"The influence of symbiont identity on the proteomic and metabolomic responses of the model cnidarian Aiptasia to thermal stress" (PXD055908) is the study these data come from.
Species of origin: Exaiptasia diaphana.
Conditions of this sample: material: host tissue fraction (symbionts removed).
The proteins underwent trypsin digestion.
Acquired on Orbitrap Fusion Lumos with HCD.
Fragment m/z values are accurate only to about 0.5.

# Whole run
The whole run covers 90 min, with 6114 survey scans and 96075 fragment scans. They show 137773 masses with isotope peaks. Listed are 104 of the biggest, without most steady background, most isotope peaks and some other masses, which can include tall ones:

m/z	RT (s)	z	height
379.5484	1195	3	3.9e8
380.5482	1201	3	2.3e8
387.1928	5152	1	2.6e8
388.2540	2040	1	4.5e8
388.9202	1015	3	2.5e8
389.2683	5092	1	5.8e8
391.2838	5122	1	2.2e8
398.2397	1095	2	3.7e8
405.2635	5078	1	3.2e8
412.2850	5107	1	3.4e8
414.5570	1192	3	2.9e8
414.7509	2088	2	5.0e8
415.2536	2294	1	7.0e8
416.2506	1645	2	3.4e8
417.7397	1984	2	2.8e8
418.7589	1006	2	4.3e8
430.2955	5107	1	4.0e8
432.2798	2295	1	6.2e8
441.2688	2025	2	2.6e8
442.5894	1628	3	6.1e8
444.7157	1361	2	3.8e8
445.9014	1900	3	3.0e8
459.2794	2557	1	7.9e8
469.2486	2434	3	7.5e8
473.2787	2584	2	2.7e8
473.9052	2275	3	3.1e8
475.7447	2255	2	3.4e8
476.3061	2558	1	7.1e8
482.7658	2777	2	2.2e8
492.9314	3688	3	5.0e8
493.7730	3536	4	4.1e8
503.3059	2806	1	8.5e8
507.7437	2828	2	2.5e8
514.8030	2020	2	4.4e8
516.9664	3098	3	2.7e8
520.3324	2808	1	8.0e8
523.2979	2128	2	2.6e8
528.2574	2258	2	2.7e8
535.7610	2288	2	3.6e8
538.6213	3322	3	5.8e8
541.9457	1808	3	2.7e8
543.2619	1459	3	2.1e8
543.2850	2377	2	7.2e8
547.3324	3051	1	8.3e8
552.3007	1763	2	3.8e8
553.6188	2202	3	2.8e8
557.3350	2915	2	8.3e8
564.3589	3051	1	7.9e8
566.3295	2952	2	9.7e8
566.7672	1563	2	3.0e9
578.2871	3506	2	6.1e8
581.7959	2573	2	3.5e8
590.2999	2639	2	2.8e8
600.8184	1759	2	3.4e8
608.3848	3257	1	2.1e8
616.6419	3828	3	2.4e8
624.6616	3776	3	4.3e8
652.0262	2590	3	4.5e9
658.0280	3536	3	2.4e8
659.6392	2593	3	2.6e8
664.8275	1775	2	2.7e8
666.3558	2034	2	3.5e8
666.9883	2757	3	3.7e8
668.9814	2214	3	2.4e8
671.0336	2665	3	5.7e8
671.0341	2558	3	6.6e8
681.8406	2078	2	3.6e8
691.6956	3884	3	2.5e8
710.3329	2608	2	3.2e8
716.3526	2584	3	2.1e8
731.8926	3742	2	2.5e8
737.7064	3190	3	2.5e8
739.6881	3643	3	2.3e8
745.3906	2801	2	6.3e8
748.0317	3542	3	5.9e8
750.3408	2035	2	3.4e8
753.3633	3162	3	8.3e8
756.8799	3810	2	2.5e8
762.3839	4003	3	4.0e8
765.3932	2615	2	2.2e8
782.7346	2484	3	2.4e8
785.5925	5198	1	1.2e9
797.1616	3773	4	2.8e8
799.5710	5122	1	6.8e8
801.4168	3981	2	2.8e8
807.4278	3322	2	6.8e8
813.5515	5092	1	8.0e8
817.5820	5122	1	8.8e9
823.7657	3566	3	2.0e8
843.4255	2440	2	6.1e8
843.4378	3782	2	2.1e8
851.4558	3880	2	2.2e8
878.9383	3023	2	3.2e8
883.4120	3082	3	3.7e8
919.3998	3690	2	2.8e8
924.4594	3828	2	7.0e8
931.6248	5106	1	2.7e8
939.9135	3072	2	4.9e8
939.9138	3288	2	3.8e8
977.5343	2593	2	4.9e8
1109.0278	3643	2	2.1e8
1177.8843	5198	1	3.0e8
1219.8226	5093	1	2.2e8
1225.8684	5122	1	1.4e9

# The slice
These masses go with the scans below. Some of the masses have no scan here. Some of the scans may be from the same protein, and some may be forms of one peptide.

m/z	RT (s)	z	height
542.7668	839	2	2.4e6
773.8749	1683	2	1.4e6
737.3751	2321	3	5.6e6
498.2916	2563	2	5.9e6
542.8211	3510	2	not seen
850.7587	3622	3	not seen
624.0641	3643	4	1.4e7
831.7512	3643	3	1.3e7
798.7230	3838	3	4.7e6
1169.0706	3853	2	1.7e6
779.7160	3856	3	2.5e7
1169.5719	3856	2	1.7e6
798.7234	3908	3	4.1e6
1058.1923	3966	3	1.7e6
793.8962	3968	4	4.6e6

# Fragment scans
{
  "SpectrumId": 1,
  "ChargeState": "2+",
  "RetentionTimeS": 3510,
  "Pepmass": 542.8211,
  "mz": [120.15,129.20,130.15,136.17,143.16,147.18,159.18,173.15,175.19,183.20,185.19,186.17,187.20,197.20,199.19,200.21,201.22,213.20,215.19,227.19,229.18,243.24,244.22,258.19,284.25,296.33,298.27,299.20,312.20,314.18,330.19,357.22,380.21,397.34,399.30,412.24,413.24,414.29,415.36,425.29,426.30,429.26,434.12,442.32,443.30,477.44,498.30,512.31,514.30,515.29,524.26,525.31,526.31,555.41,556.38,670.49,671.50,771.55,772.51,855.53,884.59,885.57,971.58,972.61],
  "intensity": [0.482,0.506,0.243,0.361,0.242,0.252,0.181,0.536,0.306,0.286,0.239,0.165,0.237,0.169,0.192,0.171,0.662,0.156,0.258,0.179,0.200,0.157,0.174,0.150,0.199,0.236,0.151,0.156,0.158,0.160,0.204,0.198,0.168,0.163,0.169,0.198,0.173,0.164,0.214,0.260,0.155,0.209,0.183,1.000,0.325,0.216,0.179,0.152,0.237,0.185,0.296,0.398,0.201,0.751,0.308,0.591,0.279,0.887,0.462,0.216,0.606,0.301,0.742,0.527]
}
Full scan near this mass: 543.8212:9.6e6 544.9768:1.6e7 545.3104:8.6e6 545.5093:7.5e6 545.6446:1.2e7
Peak annotations: 175.19 = y1 +R, 442.32 = y4 +PGL, 555.41 = y5 +I, 670.49 = y6 +D, 771.55 = y7 +T, 884.59 = y8 +L, 971.58 = y9 +S, 201.22 = b2 +IS, 314.18 = b3 +L, 415.36 = b4 +T, 425.29 = y4-NH3, 183.20 = b2-H2O, 296.33 = b3-H2O, 397.34 = b4-H2O, 512.31 = b5-H2O, 173.15 = a2, 443.30 = y4 13C, 556.38 = y5 13C, 671.50 = y6 13C, 772.51 = y7 13C, 885.57 = y8 13C, 972.61 = y9 13C
Rank 1: ISLTDIPGLR - high

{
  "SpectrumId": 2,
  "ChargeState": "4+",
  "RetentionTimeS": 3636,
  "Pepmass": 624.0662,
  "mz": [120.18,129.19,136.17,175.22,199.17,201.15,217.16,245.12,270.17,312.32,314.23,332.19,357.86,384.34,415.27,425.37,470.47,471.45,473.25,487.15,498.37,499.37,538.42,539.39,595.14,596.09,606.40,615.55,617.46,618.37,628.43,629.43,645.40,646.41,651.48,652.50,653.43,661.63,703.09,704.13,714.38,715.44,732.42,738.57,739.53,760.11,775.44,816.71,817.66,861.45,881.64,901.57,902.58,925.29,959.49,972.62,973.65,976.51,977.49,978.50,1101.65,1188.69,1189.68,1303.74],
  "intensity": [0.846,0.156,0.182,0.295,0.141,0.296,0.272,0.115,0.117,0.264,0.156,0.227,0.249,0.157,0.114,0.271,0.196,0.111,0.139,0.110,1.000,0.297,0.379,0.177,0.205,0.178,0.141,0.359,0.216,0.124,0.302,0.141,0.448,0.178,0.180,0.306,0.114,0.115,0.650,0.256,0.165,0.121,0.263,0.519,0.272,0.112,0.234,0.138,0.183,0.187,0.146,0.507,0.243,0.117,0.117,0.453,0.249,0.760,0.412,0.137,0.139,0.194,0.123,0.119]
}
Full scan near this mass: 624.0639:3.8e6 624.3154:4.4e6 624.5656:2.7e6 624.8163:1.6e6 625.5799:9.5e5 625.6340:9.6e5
Peak annotations: 175.22 = y1 +R, 312.32 = y2 +H, 425.37 = y3 +L, 538.42 = y4 +L, 651.48 = y5 +I, 738.57 = y6 +S, 901.57 = y7 +Y, 972.62 = y8 +A, 1101.65 = y9 +E, 1188.69 = y10 +S, 595.14 = y10++, 1303.74 = y11 +D, 652.50 = y11++, 703.09 = y12++ +T, 881.64 = y15++ +EDI, 925.29 = y16++ +S, 270.17 = b2 +RI, 384.34 = b3 +N, 498.37 = b4 +N, 645.40 = b5 +F, 732.42 = b6 +S, 861.45 = b7 +E, 976.51 = b8 +D, 628.43 = b5-NH3, 714.38 = b6-H2O, 959.49 = b8-NH3, 129.19 = a1, 617.46 = a5 or y16+++, 120.18 = Imm-F, 136.17 = Imm-Y, 499.37 = b4 13C, 539.39 = y4 13C, 629.43 = b5-NH3 13C, 646.41 = b5 13C, 739.53 = y6 13C, 902.58 = y7 13C, 973.65 = y8 13C, 977.49 = b8 13C, 1189.68 = y10 13C
Rank 1: RINNFSEDITDSEAYSILLHR - high

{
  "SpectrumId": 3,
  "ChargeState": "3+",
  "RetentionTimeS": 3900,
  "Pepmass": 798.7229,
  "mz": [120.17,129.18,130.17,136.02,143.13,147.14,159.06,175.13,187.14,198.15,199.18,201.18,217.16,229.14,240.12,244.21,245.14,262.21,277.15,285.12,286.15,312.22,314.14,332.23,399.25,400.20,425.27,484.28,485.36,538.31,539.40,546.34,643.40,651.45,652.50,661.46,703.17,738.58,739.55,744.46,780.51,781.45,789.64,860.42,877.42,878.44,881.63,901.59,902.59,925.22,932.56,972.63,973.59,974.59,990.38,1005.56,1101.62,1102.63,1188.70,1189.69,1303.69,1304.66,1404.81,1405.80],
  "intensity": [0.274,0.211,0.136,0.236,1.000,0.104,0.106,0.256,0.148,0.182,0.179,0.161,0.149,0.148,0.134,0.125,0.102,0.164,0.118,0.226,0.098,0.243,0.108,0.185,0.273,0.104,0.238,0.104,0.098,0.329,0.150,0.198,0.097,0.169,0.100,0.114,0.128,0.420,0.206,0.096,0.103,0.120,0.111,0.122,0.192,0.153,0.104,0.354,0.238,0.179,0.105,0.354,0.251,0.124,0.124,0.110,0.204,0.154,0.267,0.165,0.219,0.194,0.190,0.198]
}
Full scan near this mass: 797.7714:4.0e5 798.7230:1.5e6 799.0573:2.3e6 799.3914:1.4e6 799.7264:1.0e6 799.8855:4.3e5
Compared with scan 2, this peptide measures about 99.09 Da lighter. Shared peaks include that scan's y6, y7, y8, y9, y10, y11, y15++ and y16++. Shifted by that mass: that scan's b3 to 285.12 (b2 here), b4 to 399.25 (b3 here), b5 to 546.34 (b4 here), b8 to 877.42 (b7 here).
Peak annotations: 175.13 = y1 +R, 312.22 = y2 +H, 425.27 = y3 +L, 538.31 = y4 +L, 651.45 = y5 +I, 738.58 = y6 +S, 901.59 = y7 +Y, 972.63 = y8 +A, 1101.62 = y9 +E, 1188.70 = y10 +S, 1303.69 = y11 +D, 1404.81 = y12 +T, 881.63 = y15++ +EDI, 925.22 = y16++ +S, 285.12 = b2 +[Carbamidomethyl]-IN, 399.25 = b3 +N, 546.34 = b4 +F, 877.42 = b7 +SED, 643.40 = y11-H2O++, 744.46 = b6-H2O, 860.42 = b7-NH3, 143.13 = a1, 703.17 = y12++ or b12-H2O++, 120.17 = Imm-F, 136.02 = Imm-Y, 400.20 = b3 13C, 539.40 = y4 13C, 739.55 = y6 13C, 902.59 = y7 13C, 973.59 = y8 13C, 1102.63 = y9 13C, 1189.69 = y10 13C, 1304.66 = y11 13C, 1405.80 = y12 13C
Rank 1: [Carbamidomethyl]-INNFSEDITDSEAYSILLHR - medium

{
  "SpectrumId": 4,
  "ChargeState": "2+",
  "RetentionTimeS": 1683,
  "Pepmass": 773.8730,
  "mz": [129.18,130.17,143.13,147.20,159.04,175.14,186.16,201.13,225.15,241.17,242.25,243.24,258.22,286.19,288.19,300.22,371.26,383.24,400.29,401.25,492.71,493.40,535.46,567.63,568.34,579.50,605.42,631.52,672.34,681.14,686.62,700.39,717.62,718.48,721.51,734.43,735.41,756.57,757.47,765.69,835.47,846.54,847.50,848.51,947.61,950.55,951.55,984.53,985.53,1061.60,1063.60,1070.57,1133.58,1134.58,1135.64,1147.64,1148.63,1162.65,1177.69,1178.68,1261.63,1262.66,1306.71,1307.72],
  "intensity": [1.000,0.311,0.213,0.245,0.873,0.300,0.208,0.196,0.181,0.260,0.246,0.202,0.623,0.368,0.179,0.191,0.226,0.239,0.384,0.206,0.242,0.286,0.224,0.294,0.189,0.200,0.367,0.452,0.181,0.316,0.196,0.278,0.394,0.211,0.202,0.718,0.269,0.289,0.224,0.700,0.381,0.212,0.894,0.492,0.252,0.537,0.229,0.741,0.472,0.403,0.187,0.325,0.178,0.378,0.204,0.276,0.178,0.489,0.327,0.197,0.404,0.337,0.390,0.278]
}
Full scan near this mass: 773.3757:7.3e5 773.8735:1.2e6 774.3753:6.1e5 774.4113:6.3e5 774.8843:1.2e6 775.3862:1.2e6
Peak annotations: 175.14 = y1 +R, 605.42 = y6, 734.43 = y7 +E, 847.50 = y8 +L, 984.53 = y9 +H, 1147.64 = y10 +Y, 1261.63 = y11 +N, 631.52 = y11++, 681.14 = y12++ +V, 286.19 = b2 +WV, 400.29 = b3 +N, 700.39 = b5 +YH, 1070.57 = b8 +LEQ, 383.24 = b3-NH3, 258.22 = a2, 735.41 = y7 13C, 848.51 = y8 13C, 985.53 = y9 13C, 1148.63 = y10 13C, 1262.66 = y11 13C
Rank 1: WVNYHLEQAGSSR - high

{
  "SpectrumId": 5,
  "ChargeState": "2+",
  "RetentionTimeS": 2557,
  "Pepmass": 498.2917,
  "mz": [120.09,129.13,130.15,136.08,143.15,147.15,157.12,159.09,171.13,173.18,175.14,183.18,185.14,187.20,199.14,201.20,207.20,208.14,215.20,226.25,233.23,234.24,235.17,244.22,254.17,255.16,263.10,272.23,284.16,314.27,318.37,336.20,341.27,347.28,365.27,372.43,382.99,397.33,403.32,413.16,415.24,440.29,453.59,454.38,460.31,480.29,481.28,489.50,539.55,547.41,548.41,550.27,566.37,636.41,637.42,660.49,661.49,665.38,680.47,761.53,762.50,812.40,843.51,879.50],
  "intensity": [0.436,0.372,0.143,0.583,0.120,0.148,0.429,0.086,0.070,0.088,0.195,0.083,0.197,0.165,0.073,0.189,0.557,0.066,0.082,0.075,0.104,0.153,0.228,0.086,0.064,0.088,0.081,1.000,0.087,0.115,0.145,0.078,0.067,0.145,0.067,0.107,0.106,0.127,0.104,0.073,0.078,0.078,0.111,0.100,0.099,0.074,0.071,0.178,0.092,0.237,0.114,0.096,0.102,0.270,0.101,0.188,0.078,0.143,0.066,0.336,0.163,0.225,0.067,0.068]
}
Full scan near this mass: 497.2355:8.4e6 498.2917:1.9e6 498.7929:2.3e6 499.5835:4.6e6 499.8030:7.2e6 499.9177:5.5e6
Peak annotations: 147.15 = y1 +K, 234.24 = y2 +S, 347.28 = y3 +L, 460.31 = y4 +I, 547.41 = y5 +S, 660.49 = y6 +I, 761.53 = y7 +T, 235.17 = b2 +AY, 336.20 = b3 +T, 129.13 = y1-H2O, 207.20 = a2, 489.50 = p-H2O++, 136.08 = Imm-Y, 548.41 = y5 13C, 661.49 = y6 13C
Rank 1: AYTISILSK - high

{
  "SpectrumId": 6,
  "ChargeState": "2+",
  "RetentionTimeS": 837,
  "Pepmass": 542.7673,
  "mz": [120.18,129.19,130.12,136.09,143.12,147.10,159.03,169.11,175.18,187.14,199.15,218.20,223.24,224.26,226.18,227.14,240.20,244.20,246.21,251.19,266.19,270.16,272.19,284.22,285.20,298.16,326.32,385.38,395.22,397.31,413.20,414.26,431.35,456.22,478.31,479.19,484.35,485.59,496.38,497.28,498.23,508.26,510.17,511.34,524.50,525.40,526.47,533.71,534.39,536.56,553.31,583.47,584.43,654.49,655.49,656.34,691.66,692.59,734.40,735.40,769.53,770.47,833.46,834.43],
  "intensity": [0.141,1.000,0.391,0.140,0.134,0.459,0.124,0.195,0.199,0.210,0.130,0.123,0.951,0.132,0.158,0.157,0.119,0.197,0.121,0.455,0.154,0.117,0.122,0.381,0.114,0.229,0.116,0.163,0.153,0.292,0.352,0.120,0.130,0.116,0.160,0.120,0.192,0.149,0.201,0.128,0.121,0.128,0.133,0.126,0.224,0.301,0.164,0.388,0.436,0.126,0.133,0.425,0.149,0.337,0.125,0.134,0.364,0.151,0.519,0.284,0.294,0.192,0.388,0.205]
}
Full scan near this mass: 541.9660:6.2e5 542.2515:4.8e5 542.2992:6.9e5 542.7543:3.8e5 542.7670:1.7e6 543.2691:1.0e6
Peak annotations: 147.10 = y1 +K, 284.22 = y2 +H, 397.31 = y3 +L, 496.38 = y4 +V, 583.47 = y5 +S, 654.49 = y6 +A, 769.53 = y7 +D, 385.38 = y7++, 187.14 = b2 +EG, 129.19 = y1-H2O, 266.19 = y2-H2O, 169.11 = b2-H2O, 298.16 = b3-H2O, 413.20 = b4-H2O, 478.31 = y9++ or y4-H2O, 533.71 = p-H2O++, 414.26 = b4-H2O 13C, 584.43 = y5 13C, 655.49 = y6 13C
Rank 1: EGEDASVLHK - high

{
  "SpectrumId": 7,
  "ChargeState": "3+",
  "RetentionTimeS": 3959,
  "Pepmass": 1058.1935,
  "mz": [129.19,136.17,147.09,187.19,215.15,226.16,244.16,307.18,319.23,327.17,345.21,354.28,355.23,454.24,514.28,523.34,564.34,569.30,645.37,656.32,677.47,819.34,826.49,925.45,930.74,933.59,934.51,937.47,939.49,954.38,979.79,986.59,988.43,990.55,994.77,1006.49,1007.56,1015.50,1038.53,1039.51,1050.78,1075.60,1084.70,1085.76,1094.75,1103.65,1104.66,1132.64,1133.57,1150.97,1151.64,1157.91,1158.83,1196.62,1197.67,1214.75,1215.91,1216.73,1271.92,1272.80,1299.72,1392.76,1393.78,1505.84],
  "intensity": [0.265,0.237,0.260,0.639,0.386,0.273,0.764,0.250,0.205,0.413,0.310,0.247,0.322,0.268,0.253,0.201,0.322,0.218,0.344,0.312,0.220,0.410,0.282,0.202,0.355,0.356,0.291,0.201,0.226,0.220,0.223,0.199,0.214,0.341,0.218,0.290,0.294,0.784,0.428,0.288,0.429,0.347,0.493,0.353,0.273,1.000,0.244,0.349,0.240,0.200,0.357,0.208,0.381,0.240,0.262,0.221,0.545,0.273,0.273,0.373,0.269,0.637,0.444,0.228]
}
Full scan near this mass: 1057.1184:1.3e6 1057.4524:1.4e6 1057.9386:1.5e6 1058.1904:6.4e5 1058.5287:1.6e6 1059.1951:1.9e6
Peak annotations: 147.09 = y1 +K, 645.37 = y5, 986.59 = y8 +LID, 1214.75 = y10 +ID, 1015.50 = y27+++, 345.21 = b3 +ENT, 1006.49 = b9, 1103.65 = b10 +P, 826.49 = b15++, 930.74 = b17++ +HA, 1150.97 = b21++, 129.19 = y1-H2O, 354.28 = y3-H2O, 1197.67 = y10-NH3, 327.17 = b3-H2O, 988.43 = b9-H2O, 226.16 = b2-H2O or y2-H2O, 244.16 = y2 or b2, 1196.62 = y10-H2O or y21-H2O++, 1104.66 = b10 13C
Rank 1: ENTITGFKDPSIC[Carbamidomethyl]TSHAVIDLIDC[Carbamidomethyl]IQPK - fairly high

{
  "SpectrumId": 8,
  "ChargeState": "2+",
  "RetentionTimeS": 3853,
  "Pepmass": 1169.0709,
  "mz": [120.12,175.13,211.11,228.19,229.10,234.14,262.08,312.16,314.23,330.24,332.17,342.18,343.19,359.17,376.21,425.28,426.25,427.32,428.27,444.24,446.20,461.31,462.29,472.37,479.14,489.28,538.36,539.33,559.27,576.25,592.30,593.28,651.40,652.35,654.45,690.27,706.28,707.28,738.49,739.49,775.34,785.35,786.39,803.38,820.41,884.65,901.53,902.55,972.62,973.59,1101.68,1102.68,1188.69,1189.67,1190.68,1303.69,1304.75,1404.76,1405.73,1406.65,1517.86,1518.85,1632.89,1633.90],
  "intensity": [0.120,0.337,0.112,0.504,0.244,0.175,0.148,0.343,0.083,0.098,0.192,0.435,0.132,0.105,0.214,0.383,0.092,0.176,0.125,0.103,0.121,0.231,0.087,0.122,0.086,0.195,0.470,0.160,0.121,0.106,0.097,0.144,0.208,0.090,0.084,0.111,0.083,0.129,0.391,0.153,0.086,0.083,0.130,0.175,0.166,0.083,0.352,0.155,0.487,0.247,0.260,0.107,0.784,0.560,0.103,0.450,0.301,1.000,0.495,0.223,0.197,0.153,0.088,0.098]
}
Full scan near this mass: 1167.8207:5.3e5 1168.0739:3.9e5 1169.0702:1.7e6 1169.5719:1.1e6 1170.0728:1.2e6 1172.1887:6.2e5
Against scan 2, the neutral mass is about 156.11 Da lighter. Recurring here: that scan's y4, y5, y6, y7, y8, y9, y10 and y11. Moved by the same mass: scan 2's b3 to 228.19 (b2 here), b4 to 342.18 (b3 here), b5 to 489.28 (b4 here), b6 to 576.25 (b5 here), b8 to 820.41 (b7 here).
Peak annotations: 175.13 = y1 +R, 312.16 = y2 +H, 425.28 = y3 +L, 538.36 = y4 +L, 651.40 = y5 +I, 738.49 = y6 +S, 901.53 = y7 +Y, 972.62 = y8 +A, 1101.68 = y9 +E, 1188.69 = y10 +S, 1303.69 = y11 +D, 1404.76 = y12 +T, 1517.86 = y13 +I, 1632.89 = y14 +D, 228.19 = b2 +IN, 342.18 = b3 +N, 489.28 = b4 +F, 576.25 = b5 +S, 820.41 = b7 +ED, 211.11 = b2-NH3, 472.37 = b4-NH3, 559.27 = b5-NH3, 803.38 = b7-NH3, 314.23 = a3, 461.31 = a4, 120.12 = Imm-F, 426.25 = y3 13C, 539.33 = y4 13C, 652.35 = y5 13C, 739.49 = y6 13C, 902.55 = y7 13C, 973.59 = y8 13C, 1102.68 = y9 13C, 1189.67 = y10 13C, 1304.75 = y11 13C, 1405.73 = y12 13C, 1518.85 = y13 13C, 1633.90 = y14 13C
Rank 1: INNFSEDITDSEAYSILLHR - high

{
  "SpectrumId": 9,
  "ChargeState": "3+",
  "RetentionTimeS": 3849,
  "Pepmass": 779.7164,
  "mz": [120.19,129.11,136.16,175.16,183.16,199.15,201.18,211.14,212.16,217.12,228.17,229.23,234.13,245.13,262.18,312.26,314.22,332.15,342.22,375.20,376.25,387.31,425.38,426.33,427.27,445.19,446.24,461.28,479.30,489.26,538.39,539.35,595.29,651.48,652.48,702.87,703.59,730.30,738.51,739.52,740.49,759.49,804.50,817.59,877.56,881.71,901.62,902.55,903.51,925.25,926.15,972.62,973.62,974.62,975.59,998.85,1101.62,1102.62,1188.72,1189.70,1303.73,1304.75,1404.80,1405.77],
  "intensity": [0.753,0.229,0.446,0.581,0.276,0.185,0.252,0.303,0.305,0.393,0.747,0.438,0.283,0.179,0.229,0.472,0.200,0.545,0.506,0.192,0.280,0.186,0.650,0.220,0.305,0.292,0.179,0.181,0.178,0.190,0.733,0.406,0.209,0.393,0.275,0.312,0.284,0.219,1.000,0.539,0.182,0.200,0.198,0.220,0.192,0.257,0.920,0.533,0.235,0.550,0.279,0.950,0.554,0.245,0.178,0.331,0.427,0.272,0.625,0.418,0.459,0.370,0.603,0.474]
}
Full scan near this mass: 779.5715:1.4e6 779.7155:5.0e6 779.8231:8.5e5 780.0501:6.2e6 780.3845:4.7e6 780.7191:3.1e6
Same neutral mass as scan 8, at another charge and at about the same time. The peaks in common include scan 8's y5, y6, y7, y8, y9, y10, y11 and y12.
Peak annotations: 175.16 = y1 +R, 312.26 = y2 +H, 425.38 = y3 +L, 538.39 = y4 +L, 651.48 = y5 +I, 738.51 = y6 +S, 901.62 = y7 +Y, 972.62 = y8 +A, 1101.62 = y9 +E, 1188.72 = y10 +S, 595.29 = y10++, 1303.73 = y11 +D, 1404.80 = y12 +T, 702.87 = y12++, 759.49 = y13++ +I, 881.71 = y15++ +ED, 925.25 = y16++ +S, 998.85 = y17++ +F, 228.17 = b2 +IN, 342.22 = b3 +N, 489.26 = b4 +F, 211.14 = b2-NH3, 314.22 = a3, 461.28 = a4, 120.19 = Imm-F, 136.16 = Imm-Y, 426.33 = y3 13C, 739.52 = y6 13C, 902.55 = y7 13C, 973.62 = y8 13C, 1102.62 = y9 13C, 1189.70 = y10 13C, 1304.75 = y11 13C, 1405.77 = y12 13C
Rank 1: INNFSEDITDSEAYSILLHR - high

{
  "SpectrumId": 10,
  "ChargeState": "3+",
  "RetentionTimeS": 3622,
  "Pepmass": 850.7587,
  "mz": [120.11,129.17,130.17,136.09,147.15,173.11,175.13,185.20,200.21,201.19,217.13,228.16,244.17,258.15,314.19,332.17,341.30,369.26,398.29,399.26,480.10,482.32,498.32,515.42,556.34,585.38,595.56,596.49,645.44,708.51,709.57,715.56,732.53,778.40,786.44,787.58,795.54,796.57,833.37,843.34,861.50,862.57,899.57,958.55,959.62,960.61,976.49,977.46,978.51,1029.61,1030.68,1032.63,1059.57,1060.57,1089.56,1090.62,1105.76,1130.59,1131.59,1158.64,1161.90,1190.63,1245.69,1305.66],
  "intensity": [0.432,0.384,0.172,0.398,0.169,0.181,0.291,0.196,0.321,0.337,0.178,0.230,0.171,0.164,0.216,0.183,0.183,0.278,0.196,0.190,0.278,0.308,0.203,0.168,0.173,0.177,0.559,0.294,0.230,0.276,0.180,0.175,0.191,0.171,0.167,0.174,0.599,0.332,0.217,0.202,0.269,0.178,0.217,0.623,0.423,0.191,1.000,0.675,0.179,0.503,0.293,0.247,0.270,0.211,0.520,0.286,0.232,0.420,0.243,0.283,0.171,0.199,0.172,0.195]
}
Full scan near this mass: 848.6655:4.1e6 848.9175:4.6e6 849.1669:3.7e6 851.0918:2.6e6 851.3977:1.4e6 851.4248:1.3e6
Relative to scan 2, this peptide measures about 57.02 Da heavier. Recurring here: scan 2's b4, b5, b6, b7, b8 and y1. Shifted by that mass: that scan's y2 to 369.26, y3 to 482.32, y5 to 708.51, y6 to 795.54, y7 to 958.55.
Peak annotations: 175.13 = y1 +R, 369.26 = y2 +H[Carbamidomethyl], 185.20 = y2++, 482.32 = y3 +L, 708.51 = y5 +IL, 795.54 = y6 +S, 398.29 = y6++, 958.55 = y7 +Y, 1029.61 = y8 +A, 515.42 = y8++, 1158.64 = y9 +E, 1245.69 = y10 +S, 498.32 = b4, 645.44 = b5 +F, 732.53 = b6 +S, 861.50 = b7 +E, 976.49 = b8 +D, 1089.56 = b9 +I, 1190.63 = b10 +T, 1305.66 = b11 +D, 129.17 = a1, 595.56 = y4 or b10++, 120.11 = Imm-F, 136.09 = Imm-Y, 796.57 = y6 13C, 862.57 = b7 13C, 959.62 = y7 13C, 977.46 = b8 13C, 1030.68 = y8 13C, 1090.62 = b9 13C
Rank 1: RINNFSEDITDSEAYSILLH[Carbamidomethyl]R - fairly high

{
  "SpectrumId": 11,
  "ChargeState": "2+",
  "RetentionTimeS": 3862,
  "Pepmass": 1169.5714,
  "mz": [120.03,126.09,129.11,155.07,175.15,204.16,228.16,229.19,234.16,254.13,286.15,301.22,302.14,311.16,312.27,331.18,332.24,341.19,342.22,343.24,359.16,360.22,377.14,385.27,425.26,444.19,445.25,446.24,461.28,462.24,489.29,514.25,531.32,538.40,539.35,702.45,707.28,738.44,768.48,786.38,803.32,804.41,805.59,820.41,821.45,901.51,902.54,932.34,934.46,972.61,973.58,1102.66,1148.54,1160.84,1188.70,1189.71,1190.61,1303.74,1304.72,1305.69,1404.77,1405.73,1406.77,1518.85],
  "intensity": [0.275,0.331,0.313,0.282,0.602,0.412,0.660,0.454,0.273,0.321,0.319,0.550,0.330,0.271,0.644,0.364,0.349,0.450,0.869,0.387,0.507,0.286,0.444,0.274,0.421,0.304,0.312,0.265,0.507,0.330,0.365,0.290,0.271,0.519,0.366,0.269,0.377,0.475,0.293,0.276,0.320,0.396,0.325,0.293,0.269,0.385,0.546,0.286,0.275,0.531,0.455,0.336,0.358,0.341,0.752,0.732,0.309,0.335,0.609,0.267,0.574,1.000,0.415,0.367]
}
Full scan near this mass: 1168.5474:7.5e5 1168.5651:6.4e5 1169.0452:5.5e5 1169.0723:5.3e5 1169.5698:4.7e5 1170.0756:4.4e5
Peak annotations: 175.15 = y1 +R, 312.27 = y2 +H, 425.26 = y3 +L, 538.40 = y4 +L, 738.44 = y6 +SI, 901.51 = y7 +Y, 972.61 = y8 +A, 1188.70 = y10 +SE, 1303.74 = y11 +D, 1404.77 = y12 +T, 228.16 = b2 +IN, 342.22 = b3 +N, 489.29 = b4 +F, 820.41 = b7 +SED, 803.32 = b7-NH3, 461.28 = a4, 120.03 = Imm-F
Rank 1: INNFSEDITDSEAYSILLHR at M+1 - high

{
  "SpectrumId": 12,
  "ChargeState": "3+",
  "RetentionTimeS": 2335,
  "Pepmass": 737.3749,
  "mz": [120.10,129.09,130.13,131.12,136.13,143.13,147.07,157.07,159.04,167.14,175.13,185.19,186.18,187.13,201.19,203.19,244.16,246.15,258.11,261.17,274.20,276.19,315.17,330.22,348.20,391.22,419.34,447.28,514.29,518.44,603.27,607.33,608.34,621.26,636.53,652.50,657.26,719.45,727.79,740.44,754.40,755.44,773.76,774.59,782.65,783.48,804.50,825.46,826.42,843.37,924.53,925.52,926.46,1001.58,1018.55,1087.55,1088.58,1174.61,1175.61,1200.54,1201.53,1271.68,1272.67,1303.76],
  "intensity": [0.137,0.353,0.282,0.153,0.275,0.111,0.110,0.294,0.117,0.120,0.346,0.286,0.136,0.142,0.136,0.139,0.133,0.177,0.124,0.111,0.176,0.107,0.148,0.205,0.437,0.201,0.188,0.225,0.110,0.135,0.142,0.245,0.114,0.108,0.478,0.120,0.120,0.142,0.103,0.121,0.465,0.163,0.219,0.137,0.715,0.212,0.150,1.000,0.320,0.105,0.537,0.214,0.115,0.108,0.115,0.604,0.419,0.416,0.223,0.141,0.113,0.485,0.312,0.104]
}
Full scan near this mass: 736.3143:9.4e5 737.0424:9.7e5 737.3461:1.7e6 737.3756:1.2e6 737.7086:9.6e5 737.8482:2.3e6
Peak annotations: 175.13 = y1 +R, 201.19 = y3++ +LL, 514.29 = y4 +L, 1087.55 = y9, 782.65 = y13++, 187.13 = b1 +[Carbamidomethyl]-E, 244.16 = b2 +G, 1018.55 = b18++, 157.07 = y1-H2O, 159.04 = a1, 1088.58 = y9 13C
Rank 1: [Carbamidomethyl]-EGEDASVLHKMSPEELLLR - fairly high

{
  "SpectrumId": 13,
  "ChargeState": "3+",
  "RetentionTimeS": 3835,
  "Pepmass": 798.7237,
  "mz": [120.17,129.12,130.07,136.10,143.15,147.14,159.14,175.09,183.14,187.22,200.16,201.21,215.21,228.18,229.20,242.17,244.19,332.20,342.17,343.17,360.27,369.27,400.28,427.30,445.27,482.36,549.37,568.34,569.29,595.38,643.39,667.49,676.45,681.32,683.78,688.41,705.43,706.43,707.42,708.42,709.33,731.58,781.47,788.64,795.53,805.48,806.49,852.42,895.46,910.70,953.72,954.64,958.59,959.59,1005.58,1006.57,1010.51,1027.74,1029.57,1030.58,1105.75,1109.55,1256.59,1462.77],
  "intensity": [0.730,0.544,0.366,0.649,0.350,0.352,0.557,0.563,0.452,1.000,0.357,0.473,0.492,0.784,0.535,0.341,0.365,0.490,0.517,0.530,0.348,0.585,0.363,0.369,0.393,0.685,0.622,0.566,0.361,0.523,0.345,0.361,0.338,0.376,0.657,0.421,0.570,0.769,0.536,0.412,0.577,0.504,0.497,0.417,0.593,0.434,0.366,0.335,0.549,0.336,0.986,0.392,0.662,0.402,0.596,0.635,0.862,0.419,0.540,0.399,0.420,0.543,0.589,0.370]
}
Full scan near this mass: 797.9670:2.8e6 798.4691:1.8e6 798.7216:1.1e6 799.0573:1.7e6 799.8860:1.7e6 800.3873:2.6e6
Against scan 9, the neutral mass is about 57.02 Da heavier. Shared peaks include that scan's b2, b3 and y1. Shifted by that mass: scan 9's y2 to 369.27, y3 to 482.36, y4 to 595.38, y6 to 795.53, y7 to 958.59.
Peak annotations: 175.09 = y1 +R, 369.27 = y2 +H[Carbamidomethyl], 482.36 = y3 +L, 595.38 = y4 +L, 795.53 = y6 +SI, 958.59 = y7 +Y, 1029.57 = y8 +A, 681.32 = y11++ +DSE, 731.58 = y12++ +T, 953.72 = y16++, 228.18 = b2 +IN, 342.17 = b3 +N, 705.43 = b6 +FSE, 200.16 = a2, 120.17 = Imm-F, 136.10 = Imm-Y, 959.59 = y7 13C, 1030.58 = y8 13C
Rank 1: INNFSEDITDSEAYSILLH[Carbamidomethyl]R - fairly high

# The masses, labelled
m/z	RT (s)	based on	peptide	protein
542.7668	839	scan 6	EGEDASVLHK	Calponin-homology (CH) domain-containing protein (A0A913YPS9)
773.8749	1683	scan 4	WVNYHLEQAGSSR	Calponin-homology (CH) domain-containing protein (A0A913YPS9)
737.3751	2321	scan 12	[Carbamidomethyl]-EGEDASVLHKMSPEELLLR	Calponin-homology (CH) domain-containing protein (A0A913YPS9)
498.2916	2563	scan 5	AYTISILSK	Calponin-homology (CH) domain-containing protein (A0A913YPS9)
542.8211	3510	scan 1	ISLTDIPGLR	Calponin-homology (CH) domain-containing protein (A0A913YPS9)
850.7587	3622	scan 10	RINNFSEDITDSEAYSILLH[Carbamidomethyl]R	Calponin-homology (CH) domain-containing protein (A0A913YPS9)
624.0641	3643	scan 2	RINNFSEDITDSEAYSILLHR	Calponin-homology (CH) domain-containing protein (A0A913YPS9)
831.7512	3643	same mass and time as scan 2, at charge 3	RINNFSEDITDSEAYSILLHR	Calponin-homology (CH) domain-containing protein (A0A913YPS9)
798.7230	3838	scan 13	INNFSEDITDSEAYSILLH[Carbamidomethyl]R	Calponin-homology (CH) domain-containing protein (A0A913YPS9)
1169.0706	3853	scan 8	INNFSEDITDSEAYSILLHR	Calponin-homology (CH) domain-containing protein (A0A913YPS9)
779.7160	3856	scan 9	INNFSEDITDSEAYSILLHR	Calponin-homology (CH) domain-containing protein (A0A913YPS9)
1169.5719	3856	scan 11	INNFSEDITDSEAYSILLHR at M+1	Calponin-homology (CH) domain-containing protein (A0A913YPS9)
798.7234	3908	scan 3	[Carbamidomethyl]-INNFSEDITDSEAYSILLHR (uncertain)	Calponin-homology (CH) domain-containing protein (A0A913YPS9), if the peptide is right
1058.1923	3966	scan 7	ENTITGFKDPSIC[Carbamidomethyl]TSHAVIDLIDC[Carbamidomethyl]IQPK	Calponin-homology (CH) domain-containing protein (A0A913YPS9)
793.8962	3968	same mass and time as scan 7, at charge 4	ENTITGFKDPSIC[Carbamidomethyl]TSHAVIDLIDC[Carbamidomethyl]IQPK	Calponin-homology (CH) domain-containing protein (A0A913YPS9)

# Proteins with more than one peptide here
- Scans 1, 2, 4, 5, 6, 7, 8, 9, 10, 11, 12 and 13: 8 peptides of Calponin-homology (CH) domain-containing protein (A0A913YPS9). These scans cover residues 75-84, 89-141, 275-283 and 311-338 of its 413 residues. Scan 3 may belong here too.